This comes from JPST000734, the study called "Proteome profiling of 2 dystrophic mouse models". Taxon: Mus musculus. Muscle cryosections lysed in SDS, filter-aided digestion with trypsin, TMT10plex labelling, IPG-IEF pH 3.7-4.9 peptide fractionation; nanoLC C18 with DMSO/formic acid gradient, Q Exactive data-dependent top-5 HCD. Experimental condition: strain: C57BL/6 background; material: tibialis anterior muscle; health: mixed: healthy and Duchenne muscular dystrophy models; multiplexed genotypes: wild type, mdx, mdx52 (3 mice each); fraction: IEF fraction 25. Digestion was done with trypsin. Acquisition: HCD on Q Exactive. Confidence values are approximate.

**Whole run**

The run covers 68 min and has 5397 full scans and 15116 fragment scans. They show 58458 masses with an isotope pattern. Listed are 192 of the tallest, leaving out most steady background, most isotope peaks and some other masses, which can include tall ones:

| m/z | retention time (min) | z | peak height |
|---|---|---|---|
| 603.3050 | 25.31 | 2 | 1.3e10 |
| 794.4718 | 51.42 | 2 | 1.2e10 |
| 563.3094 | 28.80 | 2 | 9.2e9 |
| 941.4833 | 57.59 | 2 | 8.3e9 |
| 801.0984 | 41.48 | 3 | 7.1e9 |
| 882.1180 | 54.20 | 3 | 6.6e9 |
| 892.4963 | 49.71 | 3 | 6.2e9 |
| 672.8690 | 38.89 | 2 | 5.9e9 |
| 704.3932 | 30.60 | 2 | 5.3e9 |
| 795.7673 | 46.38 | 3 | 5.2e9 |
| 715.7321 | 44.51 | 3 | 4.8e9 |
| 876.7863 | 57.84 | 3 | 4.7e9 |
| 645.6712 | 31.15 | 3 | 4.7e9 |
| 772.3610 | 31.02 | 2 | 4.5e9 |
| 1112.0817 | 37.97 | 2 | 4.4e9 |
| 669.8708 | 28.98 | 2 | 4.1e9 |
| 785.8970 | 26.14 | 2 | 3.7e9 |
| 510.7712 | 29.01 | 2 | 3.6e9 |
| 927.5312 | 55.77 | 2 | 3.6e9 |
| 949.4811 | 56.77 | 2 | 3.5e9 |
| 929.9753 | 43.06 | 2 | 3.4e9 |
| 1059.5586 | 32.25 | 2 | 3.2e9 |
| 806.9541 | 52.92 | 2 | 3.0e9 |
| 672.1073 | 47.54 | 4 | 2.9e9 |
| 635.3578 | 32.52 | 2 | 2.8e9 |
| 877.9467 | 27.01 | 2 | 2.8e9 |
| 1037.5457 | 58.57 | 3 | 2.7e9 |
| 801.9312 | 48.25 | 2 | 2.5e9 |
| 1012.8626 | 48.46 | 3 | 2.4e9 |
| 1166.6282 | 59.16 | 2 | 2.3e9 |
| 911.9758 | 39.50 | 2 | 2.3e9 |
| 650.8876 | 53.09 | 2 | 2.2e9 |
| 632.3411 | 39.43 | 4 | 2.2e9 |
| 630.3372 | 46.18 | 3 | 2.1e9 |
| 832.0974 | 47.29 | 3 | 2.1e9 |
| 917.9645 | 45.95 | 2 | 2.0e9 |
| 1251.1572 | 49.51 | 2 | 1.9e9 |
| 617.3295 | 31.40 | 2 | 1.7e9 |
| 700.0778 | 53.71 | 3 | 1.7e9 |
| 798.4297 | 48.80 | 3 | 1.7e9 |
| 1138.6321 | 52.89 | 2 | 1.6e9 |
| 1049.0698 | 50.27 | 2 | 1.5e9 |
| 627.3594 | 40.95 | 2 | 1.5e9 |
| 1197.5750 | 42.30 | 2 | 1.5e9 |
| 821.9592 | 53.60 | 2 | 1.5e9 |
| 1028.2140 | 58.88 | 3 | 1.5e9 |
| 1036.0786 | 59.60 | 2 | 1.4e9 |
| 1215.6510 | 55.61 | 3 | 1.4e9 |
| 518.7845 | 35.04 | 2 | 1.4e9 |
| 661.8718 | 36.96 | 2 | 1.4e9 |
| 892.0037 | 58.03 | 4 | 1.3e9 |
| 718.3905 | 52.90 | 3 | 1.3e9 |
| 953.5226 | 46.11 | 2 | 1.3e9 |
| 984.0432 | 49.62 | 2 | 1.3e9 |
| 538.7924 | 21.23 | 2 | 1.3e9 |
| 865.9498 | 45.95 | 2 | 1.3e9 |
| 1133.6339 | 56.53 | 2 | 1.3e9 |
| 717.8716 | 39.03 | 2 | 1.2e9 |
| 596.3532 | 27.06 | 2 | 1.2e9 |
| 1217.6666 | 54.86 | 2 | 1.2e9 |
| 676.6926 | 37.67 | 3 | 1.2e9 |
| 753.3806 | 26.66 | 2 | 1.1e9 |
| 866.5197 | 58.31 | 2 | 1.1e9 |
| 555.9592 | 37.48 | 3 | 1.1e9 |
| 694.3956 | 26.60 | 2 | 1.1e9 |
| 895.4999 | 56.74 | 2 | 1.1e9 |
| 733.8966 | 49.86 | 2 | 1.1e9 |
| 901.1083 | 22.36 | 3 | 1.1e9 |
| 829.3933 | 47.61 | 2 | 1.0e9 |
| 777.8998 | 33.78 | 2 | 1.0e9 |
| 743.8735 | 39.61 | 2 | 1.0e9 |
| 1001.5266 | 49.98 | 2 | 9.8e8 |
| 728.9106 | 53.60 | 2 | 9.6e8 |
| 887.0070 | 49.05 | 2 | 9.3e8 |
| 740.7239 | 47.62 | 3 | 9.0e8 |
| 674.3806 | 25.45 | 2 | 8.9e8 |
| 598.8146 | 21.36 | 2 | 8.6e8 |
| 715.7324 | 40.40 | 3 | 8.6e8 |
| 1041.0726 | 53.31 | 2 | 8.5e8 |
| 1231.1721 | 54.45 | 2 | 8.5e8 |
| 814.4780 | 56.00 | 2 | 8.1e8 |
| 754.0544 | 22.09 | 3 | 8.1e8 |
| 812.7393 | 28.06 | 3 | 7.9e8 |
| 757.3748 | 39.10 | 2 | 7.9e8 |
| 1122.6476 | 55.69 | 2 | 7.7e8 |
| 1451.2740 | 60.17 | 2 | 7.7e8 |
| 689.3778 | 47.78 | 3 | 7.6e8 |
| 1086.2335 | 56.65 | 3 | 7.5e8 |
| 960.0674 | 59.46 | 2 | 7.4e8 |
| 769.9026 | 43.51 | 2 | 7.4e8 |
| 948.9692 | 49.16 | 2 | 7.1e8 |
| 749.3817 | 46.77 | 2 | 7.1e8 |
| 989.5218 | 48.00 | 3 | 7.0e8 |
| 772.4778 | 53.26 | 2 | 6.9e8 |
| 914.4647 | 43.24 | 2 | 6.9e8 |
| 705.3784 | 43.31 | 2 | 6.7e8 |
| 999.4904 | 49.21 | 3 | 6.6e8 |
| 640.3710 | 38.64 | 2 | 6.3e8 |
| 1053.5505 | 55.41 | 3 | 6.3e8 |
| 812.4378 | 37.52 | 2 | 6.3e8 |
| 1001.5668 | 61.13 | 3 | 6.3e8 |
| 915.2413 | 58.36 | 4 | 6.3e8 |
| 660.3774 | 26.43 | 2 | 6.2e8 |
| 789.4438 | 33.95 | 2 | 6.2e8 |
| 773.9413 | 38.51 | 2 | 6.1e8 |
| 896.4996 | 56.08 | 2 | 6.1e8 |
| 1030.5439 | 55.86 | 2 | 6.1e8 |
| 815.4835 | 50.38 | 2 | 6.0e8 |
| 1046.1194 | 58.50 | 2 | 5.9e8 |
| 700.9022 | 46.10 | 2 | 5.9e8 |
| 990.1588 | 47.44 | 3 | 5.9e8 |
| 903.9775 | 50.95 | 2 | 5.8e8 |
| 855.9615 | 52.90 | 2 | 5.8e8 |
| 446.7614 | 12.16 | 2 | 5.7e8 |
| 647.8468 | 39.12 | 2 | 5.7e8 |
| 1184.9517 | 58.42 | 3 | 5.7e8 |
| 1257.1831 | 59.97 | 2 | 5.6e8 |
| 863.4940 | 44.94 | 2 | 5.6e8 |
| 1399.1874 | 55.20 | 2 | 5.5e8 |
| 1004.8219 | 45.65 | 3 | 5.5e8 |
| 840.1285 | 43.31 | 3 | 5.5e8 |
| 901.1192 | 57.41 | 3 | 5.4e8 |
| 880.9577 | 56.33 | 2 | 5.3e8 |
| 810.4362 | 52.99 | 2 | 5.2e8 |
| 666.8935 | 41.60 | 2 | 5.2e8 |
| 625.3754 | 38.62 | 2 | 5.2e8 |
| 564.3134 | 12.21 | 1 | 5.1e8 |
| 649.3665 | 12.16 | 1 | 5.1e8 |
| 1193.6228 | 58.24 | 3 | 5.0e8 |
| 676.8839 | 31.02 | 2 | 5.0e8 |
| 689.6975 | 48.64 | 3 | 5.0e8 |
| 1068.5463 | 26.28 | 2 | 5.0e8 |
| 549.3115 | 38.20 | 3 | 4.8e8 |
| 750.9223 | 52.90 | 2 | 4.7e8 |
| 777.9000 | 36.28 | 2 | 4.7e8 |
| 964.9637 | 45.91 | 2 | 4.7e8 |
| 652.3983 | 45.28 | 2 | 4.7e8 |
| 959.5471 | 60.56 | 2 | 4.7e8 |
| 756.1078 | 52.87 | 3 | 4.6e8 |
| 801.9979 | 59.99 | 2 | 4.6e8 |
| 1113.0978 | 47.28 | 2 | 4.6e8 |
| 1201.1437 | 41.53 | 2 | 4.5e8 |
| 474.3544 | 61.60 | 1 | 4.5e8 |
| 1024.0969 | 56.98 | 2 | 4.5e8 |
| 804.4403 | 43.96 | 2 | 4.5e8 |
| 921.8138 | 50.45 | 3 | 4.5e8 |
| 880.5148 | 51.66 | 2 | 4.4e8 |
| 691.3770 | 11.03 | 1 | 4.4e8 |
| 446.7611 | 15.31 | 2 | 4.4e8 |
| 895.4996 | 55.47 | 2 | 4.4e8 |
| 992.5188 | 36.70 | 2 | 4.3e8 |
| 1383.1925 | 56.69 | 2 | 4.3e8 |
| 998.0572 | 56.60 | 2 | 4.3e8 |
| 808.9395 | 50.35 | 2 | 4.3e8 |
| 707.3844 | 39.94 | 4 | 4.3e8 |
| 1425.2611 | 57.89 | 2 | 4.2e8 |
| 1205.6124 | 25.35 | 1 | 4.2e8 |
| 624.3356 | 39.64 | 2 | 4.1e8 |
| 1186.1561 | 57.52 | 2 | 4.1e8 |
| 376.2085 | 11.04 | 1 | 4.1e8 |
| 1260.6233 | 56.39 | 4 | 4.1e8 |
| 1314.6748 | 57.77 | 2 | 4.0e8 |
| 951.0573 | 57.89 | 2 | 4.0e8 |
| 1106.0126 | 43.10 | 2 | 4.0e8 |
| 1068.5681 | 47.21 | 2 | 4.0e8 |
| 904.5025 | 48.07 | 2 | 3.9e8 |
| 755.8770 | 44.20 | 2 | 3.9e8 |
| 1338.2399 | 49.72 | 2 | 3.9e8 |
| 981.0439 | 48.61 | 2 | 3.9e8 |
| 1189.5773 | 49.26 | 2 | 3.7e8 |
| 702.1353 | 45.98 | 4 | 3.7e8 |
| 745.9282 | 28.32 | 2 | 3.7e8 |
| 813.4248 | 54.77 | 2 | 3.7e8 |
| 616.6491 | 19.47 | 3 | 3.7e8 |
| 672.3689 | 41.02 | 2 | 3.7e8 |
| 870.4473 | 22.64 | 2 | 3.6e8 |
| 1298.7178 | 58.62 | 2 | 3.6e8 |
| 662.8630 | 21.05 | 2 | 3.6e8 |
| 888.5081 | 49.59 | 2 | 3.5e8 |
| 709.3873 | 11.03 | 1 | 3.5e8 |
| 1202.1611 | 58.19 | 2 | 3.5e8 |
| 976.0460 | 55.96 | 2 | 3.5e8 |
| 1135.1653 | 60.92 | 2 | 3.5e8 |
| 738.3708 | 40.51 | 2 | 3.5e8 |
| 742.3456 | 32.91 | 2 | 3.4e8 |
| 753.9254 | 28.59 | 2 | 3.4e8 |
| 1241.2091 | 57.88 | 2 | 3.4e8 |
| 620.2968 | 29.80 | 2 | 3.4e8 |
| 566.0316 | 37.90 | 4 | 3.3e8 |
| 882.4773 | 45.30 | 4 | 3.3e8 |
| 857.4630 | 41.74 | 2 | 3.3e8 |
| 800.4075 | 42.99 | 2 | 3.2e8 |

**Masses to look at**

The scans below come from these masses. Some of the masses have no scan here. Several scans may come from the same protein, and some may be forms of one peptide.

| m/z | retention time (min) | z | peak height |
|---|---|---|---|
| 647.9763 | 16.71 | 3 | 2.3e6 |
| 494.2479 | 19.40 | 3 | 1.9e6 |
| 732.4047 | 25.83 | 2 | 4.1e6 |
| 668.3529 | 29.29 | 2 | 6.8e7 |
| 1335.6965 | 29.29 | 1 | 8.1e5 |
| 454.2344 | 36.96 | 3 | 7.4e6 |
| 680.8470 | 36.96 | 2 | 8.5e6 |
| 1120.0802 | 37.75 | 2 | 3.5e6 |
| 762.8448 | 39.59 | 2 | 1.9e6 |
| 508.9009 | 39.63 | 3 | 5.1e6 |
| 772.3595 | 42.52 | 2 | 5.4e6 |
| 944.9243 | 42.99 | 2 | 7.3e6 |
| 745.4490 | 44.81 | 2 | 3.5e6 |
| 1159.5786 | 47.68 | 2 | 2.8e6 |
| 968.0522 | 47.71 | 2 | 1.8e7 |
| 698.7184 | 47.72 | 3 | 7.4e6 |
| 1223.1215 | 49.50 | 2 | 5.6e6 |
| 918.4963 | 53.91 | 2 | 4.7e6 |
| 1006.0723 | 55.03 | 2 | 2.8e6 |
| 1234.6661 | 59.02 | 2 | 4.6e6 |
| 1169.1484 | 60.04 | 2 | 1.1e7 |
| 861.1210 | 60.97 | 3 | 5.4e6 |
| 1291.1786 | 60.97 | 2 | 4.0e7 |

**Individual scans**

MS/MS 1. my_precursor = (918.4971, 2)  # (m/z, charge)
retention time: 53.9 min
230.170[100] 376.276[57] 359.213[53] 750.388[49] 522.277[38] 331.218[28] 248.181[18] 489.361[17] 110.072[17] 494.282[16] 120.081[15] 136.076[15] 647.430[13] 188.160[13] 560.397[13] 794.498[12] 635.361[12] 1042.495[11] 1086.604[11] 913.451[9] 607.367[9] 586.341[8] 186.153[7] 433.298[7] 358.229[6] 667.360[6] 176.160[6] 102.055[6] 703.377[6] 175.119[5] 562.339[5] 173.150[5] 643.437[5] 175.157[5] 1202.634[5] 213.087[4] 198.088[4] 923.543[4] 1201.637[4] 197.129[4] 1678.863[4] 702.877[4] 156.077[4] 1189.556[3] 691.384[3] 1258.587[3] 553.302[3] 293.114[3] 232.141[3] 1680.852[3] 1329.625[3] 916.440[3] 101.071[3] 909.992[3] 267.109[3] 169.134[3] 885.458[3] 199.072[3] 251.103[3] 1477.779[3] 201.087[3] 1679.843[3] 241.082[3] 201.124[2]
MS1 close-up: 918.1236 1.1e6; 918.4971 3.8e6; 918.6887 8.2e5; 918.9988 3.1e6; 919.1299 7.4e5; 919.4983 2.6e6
Rank 1: [+229.1629]-EYIDYEFSALK[+229.1629] [99%]
Assigned peaks:
102.055,immonium E
120.081,immonium F
136.076,immonium Y
230.170,tag ion
293.114,YE internal
331.218,a1
359.213,b1
376.276,y1
489.361,y2
494.282,a2
522.277,b2
560.397,y3
607.367,a3
635.361,b3
647.430,y4
750.388,b4
794.498,y5
885.458,a5
913.451,b5
923.543,y6
1042.495,b6
1086.604,y7
1189.556,b7
1201.637,y8
1202.634,y8 M+1
1258.587,b8-18
1329.625,b9-18
1477.779,y10

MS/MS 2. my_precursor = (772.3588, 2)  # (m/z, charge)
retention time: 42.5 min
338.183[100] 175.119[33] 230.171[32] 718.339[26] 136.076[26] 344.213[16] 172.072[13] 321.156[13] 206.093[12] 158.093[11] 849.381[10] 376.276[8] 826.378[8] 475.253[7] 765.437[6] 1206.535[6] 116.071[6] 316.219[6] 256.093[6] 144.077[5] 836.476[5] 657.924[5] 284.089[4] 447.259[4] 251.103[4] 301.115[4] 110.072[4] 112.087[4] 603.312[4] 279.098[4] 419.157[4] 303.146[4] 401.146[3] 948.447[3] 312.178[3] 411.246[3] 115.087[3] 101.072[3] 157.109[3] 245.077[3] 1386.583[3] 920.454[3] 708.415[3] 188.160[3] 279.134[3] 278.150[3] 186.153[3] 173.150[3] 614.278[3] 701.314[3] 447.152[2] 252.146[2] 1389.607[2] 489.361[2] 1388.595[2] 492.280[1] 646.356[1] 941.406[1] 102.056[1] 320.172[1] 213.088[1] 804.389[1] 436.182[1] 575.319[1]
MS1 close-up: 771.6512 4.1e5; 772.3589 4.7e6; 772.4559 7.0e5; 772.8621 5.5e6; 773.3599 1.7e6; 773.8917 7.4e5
Rank 1: [+229.1629]-NMQDMVE[+14.0157]DYR [85%]
Assigned peaks:
101.072,immonium Q
112.087,immonium R-17
136.076,immonium Y
157.109,y1-18
158.093,y1-17
175.119,y1
230.171,tag ion
251.103,DY-28 internal
279.098,DY internal
316.219,a1
320.172,y2-18
321.156,y2-17
338.183,y2
344.213,b1
436.182,y3-17
447.259,a2
475.253,b2
575.319,a3
603.312,b3
701.314,b4-17
718.339,b4
826.378,y6
849.381,b5
920.454,a6
941.406,y7
948.447,b6
1206.535,b8

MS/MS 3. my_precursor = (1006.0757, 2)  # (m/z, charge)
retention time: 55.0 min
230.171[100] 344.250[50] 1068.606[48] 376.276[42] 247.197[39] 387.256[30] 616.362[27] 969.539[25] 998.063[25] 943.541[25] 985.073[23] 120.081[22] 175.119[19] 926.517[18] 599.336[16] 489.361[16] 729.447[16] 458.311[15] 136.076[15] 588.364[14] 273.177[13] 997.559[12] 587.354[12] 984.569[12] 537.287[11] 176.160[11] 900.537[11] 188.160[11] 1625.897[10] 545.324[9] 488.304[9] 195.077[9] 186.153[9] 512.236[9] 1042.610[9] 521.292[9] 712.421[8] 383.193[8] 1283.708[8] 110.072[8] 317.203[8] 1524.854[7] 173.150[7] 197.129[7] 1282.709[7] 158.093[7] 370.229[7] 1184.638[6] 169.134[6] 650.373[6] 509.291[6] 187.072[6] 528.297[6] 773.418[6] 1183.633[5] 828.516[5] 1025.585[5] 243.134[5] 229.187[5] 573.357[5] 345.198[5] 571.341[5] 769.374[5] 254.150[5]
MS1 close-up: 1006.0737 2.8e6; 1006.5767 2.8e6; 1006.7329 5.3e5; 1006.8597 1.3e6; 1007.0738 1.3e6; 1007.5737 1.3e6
Rank 1: [+229.1629]-R[+0.9840]TGAIVDVPVGEELLGR [90%]
Assigned peaks:
158.093,y1-17
175.119,y1
230.171,tag ion
254.150,PVG internal
383.193,PVGE internal
387.256,b1
458.311,y4
488.304,b2
512.236,PVGEE internal
528.297,b3-17
545.324,b3
587.354,y5
588.364,a4
599.336,b4-17
616.362,b4
712.421,b5-17
729.447,b5
773.418,y7
828.516,b6
926.517,b7-17
943.541,b7
969.539,y9
997.559,precursor-17(2+)
998.063,precursor-17(2+) M+1
1025.585,b8-17
1042.610,b8
1068.606,y10
1183.633,y11
1184.638,y11 M+1
1282.709,y12
1283.708,y12 M+1

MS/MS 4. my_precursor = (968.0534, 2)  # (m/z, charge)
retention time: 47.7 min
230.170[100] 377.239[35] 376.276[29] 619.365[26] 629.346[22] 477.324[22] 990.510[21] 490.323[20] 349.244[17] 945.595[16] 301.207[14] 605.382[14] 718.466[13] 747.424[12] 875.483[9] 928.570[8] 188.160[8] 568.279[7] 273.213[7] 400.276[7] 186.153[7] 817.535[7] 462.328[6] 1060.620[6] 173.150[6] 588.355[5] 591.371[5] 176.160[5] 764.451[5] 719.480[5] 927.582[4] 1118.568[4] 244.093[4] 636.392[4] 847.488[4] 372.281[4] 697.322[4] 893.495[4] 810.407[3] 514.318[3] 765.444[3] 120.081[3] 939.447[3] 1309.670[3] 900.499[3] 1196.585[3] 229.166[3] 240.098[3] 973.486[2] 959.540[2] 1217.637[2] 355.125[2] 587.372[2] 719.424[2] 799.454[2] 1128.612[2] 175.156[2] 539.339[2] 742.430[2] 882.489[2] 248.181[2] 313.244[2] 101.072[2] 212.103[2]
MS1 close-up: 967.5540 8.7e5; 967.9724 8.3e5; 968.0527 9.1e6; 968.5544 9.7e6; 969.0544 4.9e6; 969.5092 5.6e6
Rank 1: [+229.1629]-FLEQQN[+0.9840]QVLQTK[+229.1629] [99%]
Assigned peaks:
101.072,immonium Q
120.081,immonium F
230.170,tag ion
244.093,QN[+0.9840] internal
349.244,a1
376.276,y1
377.239,b1
462.328,a2
477.324,y2
490.323,b2
587.372,y3-18
588.355,y3-17
591.371,a3
605.382,y3
619.365,b3
718.466,y4
719.424,a4
747.424,b4
817.535,y5
847.488,a5
875.483,b5
927.582,y6-18
928.570,y6-17
945.595,y6
959.540,precursor-17(2+)
973.486,b6-17
990.510,b6
1060.620,y7
1118.568,b7
1217.637,b8

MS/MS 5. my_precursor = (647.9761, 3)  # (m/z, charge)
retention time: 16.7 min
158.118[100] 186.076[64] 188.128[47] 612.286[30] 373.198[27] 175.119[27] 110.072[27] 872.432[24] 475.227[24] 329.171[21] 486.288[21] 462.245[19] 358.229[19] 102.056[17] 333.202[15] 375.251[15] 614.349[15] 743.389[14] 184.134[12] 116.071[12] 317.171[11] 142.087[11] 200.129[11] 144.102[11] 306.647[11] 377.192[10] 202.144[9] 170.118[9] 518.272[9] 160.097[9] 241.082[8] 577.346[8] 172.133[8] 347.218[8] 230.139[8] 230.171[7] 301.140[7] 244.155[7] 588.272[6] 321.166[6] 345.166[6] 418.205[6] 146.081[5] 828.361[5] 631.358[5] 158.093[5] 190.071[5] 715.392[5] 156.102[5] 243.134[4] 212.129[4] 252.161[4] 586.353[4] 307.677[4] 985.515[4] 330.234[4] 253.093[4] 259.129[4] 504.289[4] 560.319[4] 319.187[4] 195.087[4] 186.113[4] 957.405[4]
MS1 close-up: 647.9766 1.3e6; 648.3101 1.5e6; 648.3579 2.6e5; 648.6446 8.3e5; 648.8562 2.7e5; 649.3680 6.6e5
Rank 1: [+229.1629]-QQQEELETDHGAGDR [99%]
Assigned peaks:
102.056,immonium E
110.072,immonium H
158.093,y1-17
175.119,y1
230.171,tag ion
306.647,y6(2+)
330.234,a1
358.229,b1
418.205,y4
475.227,y5
486.288,b2
586.353,a3
612.286,y6
614.349,b3
715.392,a4
743.389,b4
828.361,y8
872.432,b5
957.405,y9
985.515,b6

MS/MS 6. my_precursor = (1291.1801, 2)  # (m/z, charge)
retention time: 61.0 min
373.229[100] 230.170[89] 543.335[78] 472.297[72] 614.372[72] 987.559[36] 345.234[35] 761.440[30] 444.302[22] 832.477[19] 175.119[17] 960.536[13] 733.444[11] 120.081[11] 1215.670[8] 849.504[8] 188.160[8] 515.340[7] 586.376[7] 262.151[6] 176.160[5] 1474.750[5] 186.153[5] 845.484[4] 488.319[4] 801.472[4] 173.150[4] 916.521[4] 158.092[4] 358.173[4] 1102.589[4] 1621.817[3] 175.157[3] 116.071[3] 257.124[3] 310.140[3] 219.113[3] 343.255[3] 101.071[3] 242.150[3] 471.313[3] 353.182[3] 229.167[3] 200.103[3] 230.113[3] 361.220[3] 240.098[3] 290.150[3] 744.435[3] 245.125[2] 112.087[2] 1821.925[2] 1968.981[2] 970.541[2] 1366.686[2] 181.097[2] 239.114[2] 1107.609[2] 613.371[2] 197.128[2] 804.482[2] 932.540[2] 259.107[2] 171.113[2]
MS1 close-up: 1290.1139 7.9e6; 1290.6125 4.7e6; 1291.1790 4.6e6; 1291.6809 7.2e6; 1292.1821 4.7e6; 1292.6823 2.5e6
Rank 1: [+229.1629]-E[+14.0157]VAAFAQFGSDLDAATQQLLSR [90%]
Assigned peaks:
101.071,immonium Q
112.087,immonium R-17
120.081,immonium F
158.092,y1-17
171.113,VA internal
175.119,y1
200.103,AQ internal
219.113,AF internal
230.113,TQ internal
230.170,tag ion
242.150,QL internal
245.125,y2-17
257.124,QQ internal
262.151,y2
290.150,AAF internal
345.234,a1
358.173,TQQ internal
373.229,b1
444.302,a2
472.297,b2
488.319,y4
515.340,a3
543.335,b3
586.376,a4
614.372,b4
733.444,a5
744.435,y6
761.440,b5
804.482,a6
832.477,b6
845.484,y7
916.521,y8
932.540,a7
960.536,b7
970.541,y9-17
987.559,y9
1102.589,y10
1107.609,b8
1215.670,y11
1366.686,b11
1474.750,y14
1621.817,y15

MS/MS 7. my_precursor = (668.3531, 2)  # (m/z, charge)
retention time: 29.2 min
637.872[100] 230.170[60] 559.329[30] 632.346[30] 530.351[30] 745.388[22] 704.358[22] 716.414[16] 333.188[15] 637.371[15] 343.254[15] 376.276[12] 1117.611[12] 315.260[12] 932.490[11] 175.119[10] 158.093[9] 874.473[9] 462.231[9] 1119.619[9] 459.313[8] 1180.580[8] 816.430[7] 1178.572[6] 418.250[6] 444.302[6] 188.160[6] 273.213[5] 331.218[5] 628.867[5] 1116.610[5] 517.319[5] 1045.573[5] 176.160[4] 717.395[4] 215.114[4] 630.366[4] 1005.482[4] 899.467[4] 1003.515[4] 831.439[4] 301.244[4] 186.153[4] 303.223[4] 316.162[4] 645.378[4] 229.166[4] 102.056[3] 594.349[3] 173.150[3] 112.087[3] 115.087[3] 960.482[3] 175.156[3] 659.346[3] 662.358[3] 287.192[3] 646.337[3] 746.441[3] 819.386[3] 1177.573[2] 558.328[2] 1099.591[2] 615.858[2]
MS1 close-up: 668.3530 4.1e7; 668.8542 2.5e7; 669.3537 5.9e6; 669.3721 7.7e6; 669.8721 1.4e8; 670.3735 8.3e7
Rank 1: [+229.1629]-TSVDLEETGR [99%]
Assigned peaks:
102.056,immonium E
112.087,immonium R-17
158.093,y1-17
175.119,y1
215.114,y2-17
230.170,tag ion
303.223,a1
316.162,y3-17
331.218,b1
333.188,y3
418.250,b2
462.231,y4
517.319,b3
632.346,b4
659.346,precursor-18(2+)
704.358,y6
819.386,y7
874.473,b6
1003.515,b7
1005.482,y9

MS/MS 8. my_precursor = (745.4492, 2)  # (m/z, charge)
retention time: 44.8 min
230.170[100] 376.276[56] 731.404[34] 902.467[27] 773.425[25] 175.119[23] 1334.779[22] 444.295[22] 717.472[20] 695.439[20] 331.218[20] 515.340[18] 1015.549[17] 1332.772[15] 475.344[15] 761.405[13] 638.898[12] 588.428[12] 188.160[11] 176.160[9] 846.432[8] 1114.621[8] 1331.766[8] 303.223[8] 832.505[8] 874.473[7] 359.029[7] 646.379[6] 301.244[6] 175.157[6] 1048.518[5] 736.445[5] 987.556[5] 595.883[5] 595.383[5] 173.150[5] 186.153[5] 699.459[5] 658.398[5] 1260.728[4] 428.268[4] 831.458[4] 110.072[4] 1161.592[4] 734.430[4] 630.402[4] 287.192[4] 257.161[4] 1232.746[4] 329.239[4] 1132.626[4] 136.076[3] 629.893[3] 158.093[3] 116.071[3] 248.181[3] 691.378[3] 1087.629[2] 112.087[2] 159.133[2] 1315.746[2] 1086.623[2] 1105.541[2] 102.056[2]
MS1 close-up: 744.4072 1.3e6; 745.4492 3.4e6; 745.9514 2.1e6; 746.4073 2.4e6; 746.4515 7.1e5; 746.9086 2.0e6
Rank 1: [+229.1629]-LSK[+100.0160]DELVK[+229.1629] [90%]
Assigned peaks:
102.056,immonium E
230.170,tag ion
376.276,y1
475.344,y2
588.428,y3
630.402,a3
658.398,b3
699.459,y4-18
717.472,y4
736.445,precursor-18(2+)
773.425,b4
832.505,y5
874.473,a5
902.467,b5
987.556,a6
1015.549,b6
1086.623,a7
1087.629,a7 M+1
1114.621,b7

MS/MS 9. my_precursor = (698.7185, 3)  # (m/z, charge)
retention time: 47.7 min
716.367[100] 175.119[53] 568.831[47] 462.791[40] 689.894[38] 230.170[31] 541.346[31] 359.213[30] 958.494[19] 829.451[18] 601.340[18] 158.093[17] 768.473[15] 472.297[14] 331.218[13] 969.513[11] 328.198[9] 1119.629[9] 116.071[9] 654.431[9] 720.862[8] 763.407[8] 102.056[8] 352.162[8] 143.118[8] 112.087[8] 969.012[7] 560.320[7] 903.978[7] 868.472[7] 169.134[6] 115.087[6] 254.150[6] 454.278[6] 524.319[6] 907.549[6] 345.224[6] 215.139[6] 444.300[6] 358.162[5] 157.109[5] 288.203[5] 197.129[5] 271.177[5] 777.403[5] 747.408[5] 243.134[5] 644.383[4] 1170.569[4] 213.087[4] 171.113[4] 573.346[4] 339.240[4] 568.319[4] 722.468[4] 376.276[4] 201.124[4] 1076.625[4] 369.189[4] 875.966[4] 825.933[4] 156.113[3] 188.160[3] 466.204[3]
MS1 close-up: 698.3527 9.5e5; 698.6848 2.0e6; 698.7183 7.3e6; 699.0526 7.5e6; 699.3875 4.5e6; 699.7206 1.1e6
Rank 1: [+229.1629]-ELEDIEPDRNLPVGLR [99%]
Assigned peaks:
102.056,immonium E
112.087,immonium R-17
143.118,GL-28 internal
157.109,y1-18
158.093,y1-17
169.134,PV-28 internal
171.113,GL internal
175.119,y1
197.129,PV internal
213.087,PD internal
215.139,LE-28 internal
230.170,tag ion
243.134,LE internal
254.150,PVG internal
271.177,y5(2+)
288.203,y2
328.198,y3-17
331.218,a1
345.224,y3
358.162,LED internal
359.213,b1
369.189,PDR internal
462.791,y8(2+)
472.297,b2
524.319,y5-17
541.346,y5
560.320,y10-17(2+)
568.831,y10(2+)
573.346,a3
601.340,b3
654.431,y6
689.894,y12(2+)
716.367,b4
720.862,b10(2+)
747.408,y13(2+)
768.473,y7
777.403,b11(2+)
825.933,b12(2+)
829.451,b5
868.472,y15(2+)
903.978,b14(2+)
907.549,y8-17
958.494,b6
1119.629,y10-17
1170.569,b8

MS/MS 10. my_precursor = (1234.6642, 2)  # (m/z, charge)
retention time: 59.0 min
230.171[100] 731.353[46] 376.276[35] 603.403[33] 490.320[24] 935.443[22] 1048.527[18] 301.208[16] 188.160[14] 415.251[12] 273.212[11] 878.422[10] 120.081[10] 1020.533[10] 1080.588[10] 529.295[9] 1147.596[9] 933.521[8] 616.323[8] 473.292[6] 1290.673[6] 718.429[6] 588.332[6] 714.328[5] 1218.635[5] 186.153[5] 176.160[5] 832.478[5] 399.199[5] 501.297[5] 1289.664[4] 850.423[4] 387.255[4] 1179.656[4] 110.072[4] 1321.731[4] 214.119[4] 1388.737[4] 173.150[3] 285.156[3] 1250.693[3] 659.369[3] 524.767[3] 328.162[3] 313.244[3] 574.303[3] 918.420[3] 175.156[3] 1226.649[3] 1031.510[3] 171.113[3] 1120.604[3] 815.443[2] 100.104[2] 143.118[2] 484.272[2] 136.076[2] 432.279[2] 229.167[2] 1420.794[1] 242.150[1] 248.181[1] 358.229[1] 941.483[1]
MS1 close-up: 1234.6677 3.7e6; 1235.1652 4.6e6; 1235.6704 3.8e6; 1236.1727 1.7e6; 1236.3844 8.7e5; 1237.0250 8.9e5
Rank 1: [+229.1629]-ANNSDFGLVAAVFTNDINK[+229.1629] [99%]
Assigned peaks:
120.081,immonium F
143.118,GL-28 internal
171.113,GL internal
230.171,tag ion
242.150,VAA internal
273.212,a1
301.208,b1
376.276,y1
387.255,a2
415.251,b2
473.292,y2-17
490.320,y2
501.297,a3
529.295,b3
588.332,a4
603.403,y3
616.323,b4
714.328,b5-17
718.429,y4
731.353,b5
815.443,y5-17
832.478,y5
850.423,a6
878.422,b6
918.420,b7-17
933.521,y6
935.443,b7
1020.533,a8
1048.527,b8
1080.588,y7
1147.596,b9
1179.656,y8
1218.635,b10
1250.693,y9
1289.664,b11
1290.673,b11 M+1
1321.731,y10
1388.737,b12
1420.794,y11

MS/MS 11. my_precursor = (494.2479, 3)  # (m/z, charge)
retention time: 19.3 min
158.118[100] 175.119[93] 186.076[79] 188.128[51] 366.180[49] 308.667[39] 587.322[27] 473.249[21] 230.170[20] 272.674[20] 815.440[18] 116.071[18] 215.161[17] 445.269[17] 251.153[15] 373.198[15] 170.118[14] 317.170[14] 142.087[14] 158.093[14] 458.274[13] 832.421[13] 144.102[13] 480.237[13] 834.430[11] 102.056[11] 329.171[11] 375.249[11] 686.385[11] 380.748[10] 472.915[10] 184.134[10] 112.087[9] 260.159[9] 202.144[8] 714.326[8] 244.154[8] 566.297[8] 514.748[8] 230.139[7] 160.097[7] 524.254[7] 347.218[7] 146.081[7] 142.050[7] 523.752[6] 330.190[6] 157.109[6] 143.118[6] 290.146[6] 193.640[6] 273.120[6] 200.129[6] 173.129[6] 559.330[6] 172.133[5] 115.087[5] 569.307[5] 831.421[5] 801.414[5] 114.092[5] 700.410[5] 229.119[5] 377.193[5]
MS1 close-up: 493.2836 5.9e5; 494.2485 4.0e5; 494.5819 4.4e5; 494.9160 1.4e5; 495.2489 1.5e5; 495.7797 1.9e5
Rank 1: [+229.1629]-RDDDVESIM[+15.9949]R [99%]
Assigned peaks:
102.056,immonium E
112.087,immonium R-17
157.109,y1-18
158.093,y1-17
175.119,y1
193.640,b1(2+)
230.170,tag ion
251.153,b2(2+)
308.667,b3(2+)
366.180,b4(2+)
458.274,y4-64
472.915,precursor-64(3+)
480.237,b6(2+)
514.748,b7-18(2+)
523.752,b7(2+)
524.254,b7(2+) M+1
686.385,y6-64
714.326,b4-17
801.414,y7-64

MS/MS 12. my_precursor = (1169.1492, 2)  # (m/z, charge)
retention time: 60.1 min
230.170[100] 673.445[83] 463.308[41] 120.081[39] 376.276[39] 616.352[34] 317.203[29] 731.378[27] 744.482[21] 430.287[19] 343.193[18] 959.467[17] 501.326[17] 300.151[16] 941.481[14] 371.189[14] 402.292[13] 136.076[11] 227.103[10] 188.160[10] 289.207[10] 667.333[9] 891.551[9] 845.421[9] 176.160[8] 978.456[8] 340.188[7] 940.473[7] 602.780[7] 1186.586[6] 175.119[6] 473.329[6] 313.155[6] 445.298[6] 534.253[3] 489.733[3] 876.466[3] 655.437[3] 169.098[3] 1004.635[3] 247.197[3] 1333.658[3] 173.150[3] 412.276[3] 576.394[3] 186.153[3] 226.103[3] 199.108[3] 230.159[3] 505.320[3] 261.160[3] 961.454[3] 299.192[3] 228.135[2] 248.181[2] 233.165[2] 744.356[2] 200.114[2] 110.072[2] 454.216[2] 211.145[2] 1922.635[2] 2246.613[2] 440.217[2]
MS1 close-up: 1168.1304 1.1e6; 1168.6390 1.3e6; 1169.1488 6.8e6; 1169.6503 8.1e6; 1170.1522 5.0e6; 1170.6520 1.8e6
Rank 1: [+229.1629]-SLADDNNLNFLFAPLSK[+229.1629] [99%]
Assigned peaks:
120.081,immonium F
169.098,AP internal
211.145,PL internal
228.135,NL internal
230.170,tag ion
233.165,FL-28 internal
261.160,FL internal
289.207,a1
317.203,b1
376.276,y1
402.292,a2
412.276,b2-18
430.287,b2
445.298,y2-18
463.308,y2
473.329,a3
501.326,b3
576.394,y3
616.352,b4
655.437,y4-18
673.445,y4
731.378,b5
744.482,y5
845.421,b6
891.551,y6
959.467,b7
1004.635,y7
1186.586,b9
1333.658,b10

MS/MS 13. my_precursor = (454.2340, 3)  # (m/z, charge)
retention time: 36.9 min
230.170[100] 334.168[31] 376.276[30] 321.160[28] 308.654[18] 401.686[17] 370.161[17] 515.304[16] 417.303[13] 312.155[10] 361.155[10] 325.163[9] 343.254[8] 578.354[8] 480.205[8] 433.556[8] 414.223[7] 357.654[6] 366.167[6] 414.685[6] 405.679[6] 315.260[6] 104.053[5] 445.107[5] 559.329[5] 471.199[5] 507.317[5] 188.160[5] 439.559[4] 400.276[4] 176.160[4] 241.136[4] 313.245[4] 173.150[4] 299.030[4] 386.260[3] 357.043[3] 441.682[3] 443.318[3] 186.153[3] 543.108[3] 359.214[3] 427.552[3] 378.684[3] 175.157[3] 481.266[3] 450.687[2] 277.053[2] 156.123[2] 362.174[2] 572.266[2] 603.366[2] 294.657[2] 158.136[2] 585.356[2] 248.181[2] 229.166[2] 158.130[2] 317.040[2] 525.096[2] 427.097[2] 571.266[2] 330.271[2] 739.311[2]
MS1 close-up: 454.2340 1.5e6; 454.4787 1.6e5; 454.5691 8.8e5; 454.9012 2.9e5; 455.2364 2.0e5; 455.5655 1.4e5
Rank 1: [+229.1629]-LTDADAMK[+229.1629] + a calcium ion in place of two protons (+37.947 Da) (site open) [90%]
Assigned peaks:
104.053,immonium M
230.170,tag ion
315.260,a1
343.254,b1
357.654,y4-17(2+)
366.167,y4(2+)
376.276,y1
401.686,y5(2+)
450.687,y6-17(2+)
507.317,y2
559.329,b3
578.354,y3

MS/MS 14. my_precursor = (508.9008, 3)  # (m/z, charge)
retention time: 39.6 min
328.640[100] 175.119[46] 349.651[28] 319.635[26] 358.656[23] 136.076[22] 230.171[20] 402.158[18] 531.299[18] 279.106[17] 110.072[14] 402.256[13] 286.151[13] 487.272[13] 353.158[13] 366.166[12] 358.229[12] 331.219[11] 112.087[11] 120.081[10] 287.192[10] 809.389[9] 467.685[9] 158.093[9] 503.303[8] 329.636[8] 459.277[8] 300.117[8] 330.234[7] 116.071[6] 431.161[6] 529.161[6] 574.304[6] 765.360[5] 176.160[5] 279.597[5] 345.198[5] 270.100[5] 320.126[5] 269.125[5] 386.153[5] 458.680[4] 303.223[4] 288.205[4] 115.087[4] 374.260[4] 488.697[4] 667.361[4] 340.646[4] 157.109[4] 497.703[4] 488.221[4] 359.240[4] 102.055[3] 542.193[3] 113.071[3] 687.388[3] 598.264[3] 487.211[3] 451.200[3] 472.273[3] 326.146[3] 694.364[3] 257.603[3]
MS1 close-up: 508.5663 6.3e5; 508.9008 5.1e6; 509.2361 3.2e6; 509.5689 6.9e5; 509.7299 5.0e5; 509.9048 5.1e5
Rank 1: [+229.1629]-TAEYDVAFGER with a calcium ion in place of two protons (+37.947 Da) (unlocalised) [90%]
Assigned peaks:
102.055,immonium E
112.087,immonium R-17
120.081,immonium F
136.076,immonium Y
157.109,y1-18
158.093,y1-17
175.119,y1
230.171,tag ion
300.117,y5-18(2+)
303.223,a1
331.219,b1
349.651,y6-18(2+)
358.656,y6(2+)
374.260,a2
402.256,b2
488.697,y8-18(2+)
497.703,y8(2+)
503.303,a3
531.299,b3
694.364,b4
809.389,b5

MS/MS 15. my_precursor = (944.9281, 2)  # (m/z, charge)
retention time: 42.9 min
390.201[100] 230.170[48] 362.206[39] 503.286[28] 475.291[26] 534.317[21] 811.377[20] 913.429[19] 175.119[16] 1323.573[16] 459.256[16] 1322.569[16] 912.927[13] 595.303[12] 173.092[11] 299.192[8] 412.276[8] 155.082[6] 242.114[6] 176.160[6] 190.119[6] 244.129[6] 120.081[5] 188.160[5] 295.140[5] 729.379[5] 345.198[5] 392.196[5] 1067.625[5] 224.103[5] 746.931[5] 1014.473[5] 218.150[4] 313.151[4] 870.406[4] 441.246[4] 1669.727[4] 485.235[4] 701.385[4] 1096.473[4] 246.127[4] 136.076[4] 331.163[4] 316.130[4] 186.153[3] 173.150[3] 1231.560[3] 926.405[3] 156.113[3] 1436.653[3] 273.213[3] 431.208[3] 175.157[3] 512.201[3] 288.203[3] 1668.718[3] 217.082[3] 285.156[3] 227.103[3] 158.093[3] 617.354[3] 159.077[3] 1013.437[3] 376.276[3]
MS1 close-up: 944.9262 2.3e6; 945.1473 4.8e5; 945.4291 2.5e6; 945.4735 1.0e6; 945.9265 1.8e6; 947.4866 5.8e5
Rank 1: [+229.1629]-C[+57.0215]IPEM[+15.9949]SDSEFC[+57.0215]IR [99%]
Assigned peaks:
120.081,immonium F
158.093,y1-17
175.119,y1
217.082,SE internal
227.103,PE internal
230.170,tag ion
288.203,y2
362.206,a1
390.201,b1
431.208,y3-17
475.291,a2
503.286,b2
595.303,y4
701.385,a4
729.379,b4
811.377,y6
912.927,precursor-64(2+)
913.429,precursor-64(2+) M+1
926.405,y7
1013.437,y8
1014.473,b7-64
1096.473,y9-64
1322.569,y11-64
1323.573,y11-64 M+1

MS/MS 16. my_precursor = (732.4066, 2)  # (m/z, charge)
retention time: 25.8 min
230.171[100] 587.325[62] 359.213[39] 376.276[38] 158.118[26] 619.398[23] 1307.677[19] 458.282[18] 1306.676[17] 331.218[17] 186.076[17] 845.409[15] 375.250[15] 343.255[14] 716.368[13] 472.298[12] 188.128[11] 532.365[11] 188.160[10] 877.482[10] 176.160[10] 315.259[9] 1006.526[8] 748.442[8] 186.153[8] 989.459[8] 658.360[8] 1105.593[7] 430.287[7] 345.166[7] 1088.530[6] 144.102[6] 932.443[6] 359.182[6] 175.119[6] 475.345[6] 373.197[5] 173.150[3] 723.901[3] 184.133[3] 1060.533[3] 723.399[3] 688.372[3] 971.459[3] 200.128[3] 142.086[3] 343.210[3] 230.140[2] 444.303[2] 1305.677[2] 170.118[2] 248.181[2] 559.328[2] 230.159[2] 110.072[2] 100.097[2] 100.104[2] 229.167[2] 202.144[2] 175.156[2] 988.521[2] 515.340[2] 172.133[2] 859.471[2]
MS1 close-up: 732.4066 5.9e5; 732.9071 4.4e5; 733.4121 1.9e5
Rank 1: [+229.1629]-EVEEESGVK[+229.1629] [99%]
Assigned peaks:
230.171,tag ion
331.218,a1
359.213,b1
376.276,y1
430.287,a2
458.282,b2
475.345,y2
515.340,y3-17
532.365,y3
559.328,a3
587.325,b3
619.398,y4
688.372,a4
716.368,b4
723.399,precursor-18(2+)
723.901,precursor-18(2+) M+1
748.442,y5
845.409,b5
859.471,y6-18
877.482,y6
932.443,b6
971.459,b7-18
988.521,y7-18
989.459,b7
1006.526,y7
1060.533,a8
1088.530,b8
1105.593,y8

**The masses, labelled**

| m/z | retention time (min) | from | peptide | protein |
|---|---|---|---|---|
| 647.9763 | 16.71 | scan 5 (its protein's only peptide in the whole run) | [+229.1629]-QQQEELETDHGAGDR | Bysl (rests on one peptide) |
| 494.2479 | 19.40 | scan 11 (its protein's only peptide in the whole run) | [+229.1629]-RDDDVESIM[+15.9949]R | Myo18b (rests on one peptide) |
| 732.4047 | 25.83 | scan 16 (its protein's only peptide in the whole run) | [+229.1629]-EVEEESGVK[+229.1629] | Nudt12 (rests on one peptide) |
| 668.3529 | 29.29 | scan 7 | [+229.1629]-TSVDLEETGR | Atp5f1a |
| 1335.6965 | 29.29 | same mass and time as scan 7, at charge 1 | [+229.1629]-TSVDLEETGR | Atp5f1a |
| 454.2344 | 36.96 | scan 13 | [+229.1629]-LTDADAMK[+229.1629] with a calcium ion in place of two protons (+37.947 Da) (unlocalised) | Atp5f1a |
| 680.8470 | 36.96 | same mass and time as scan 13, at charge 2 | [+229.1629]-LTDADAMK[+229.1629], carrying a calcium ion in place of two protons (+37.947 Da) at an undetermined site | Atp5f1a |
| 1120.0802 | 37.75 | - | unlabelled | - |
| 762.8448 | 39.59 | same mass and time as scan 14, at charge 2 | [+229.1629]-TAEYDVAFGER with a calcium ion in place of two protons (+37.947 Da); the site is not settled | Col6a1 |
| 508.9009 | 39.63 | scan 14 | [+229.1629]-TAEYDVAFGER with a calcium ion in place of two protons (+37.947 Da) (unlocalised) | Col6a1 |
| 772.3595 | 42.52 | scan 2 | [+229.1629]-NMQDMVE[+14.0157]DYR | KRT1 of Homo sapiens (or a close relative), a contaminant |
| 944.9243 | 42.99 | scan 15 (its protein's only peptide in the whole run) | [+229.1629]-C[+57.0215]IPEM[+15.9949]SDSEFC[+57.0215]IR | Psmg2 (rests on one peptide) |
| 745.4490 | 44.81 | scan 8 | [+229.1629]-LSK[+100.0160]DELVK[+229.1629] | Col6a1 |
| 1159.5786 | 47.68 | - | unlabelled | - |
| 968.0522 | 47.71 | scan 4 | [+229.1629]-FLEQQN[+0.9840]QVLQTK[+229.1629] | KRT1 of Homo sapiens (or a close relative), a contaminant |
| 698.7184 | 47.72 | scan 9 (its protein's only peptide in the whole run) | [+229.1629]-ELEDIEPDRNLPVGLR | Lmod2 (rests on one peptide) |
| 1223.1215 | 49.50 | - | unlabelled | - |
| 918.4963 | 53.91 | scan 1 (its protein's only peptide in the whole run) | [+229.1629]-EYIDYEFSALK[+229.1629] | Xrn1 (rests on one peptide) |
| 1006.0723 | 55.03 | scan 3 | [+229.1629]-R[+0.9840]TGAIVDVPVGEELLGR | Atp5f1a |
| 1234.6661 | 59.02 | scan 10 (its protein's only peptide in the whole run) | [+229.1629]-ANNSDFGLVAAVFTNDINK[+229.1629] | Aldh1a2 (rests on one peptide) |
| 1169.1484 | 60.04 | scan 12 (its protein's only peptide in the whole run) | [+229.1629]-SLADDNNLNFLFAPLSK[+229.1629] | Ccnyl1 (rests on one peptide) |
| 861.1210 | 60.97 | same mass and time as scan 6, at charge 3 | [+229.1629]-E[+14.0157]VAAFAQFGSDLDAATQQLLSR | Atp5f1a |
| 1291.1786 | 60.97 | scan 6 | [+229.1629]-E[+14.0157]VAAFAQFGSDLDAATQQLLSR | Atp5f1a |

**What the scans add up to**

- Scans 2 and 4: 2 peptides of Keratin, type II cytoskeletal 1 (KRT1, P04264, Homo sapiens), a common contaminant. These scans cover residues 200-211 and 258-267 of its 644 residues. 1 of the peptides could also come from a close relative.
- Scans 3, 6, 7 and 13: 4 peptides of ATP synthase F(1) complex subunit alpha, mitochondrial (Atp5f1a, Q03265). These scans cover residues 64-73, 133-149, 263-270 and 442-463 of its 553 residues.
- Scans 8 and 14: 2 peptides of Collagen alpha-1(VI) chain (Col6a1, Q04857). These scans cover residues 644-651 and 988-998 of its 1025 residues.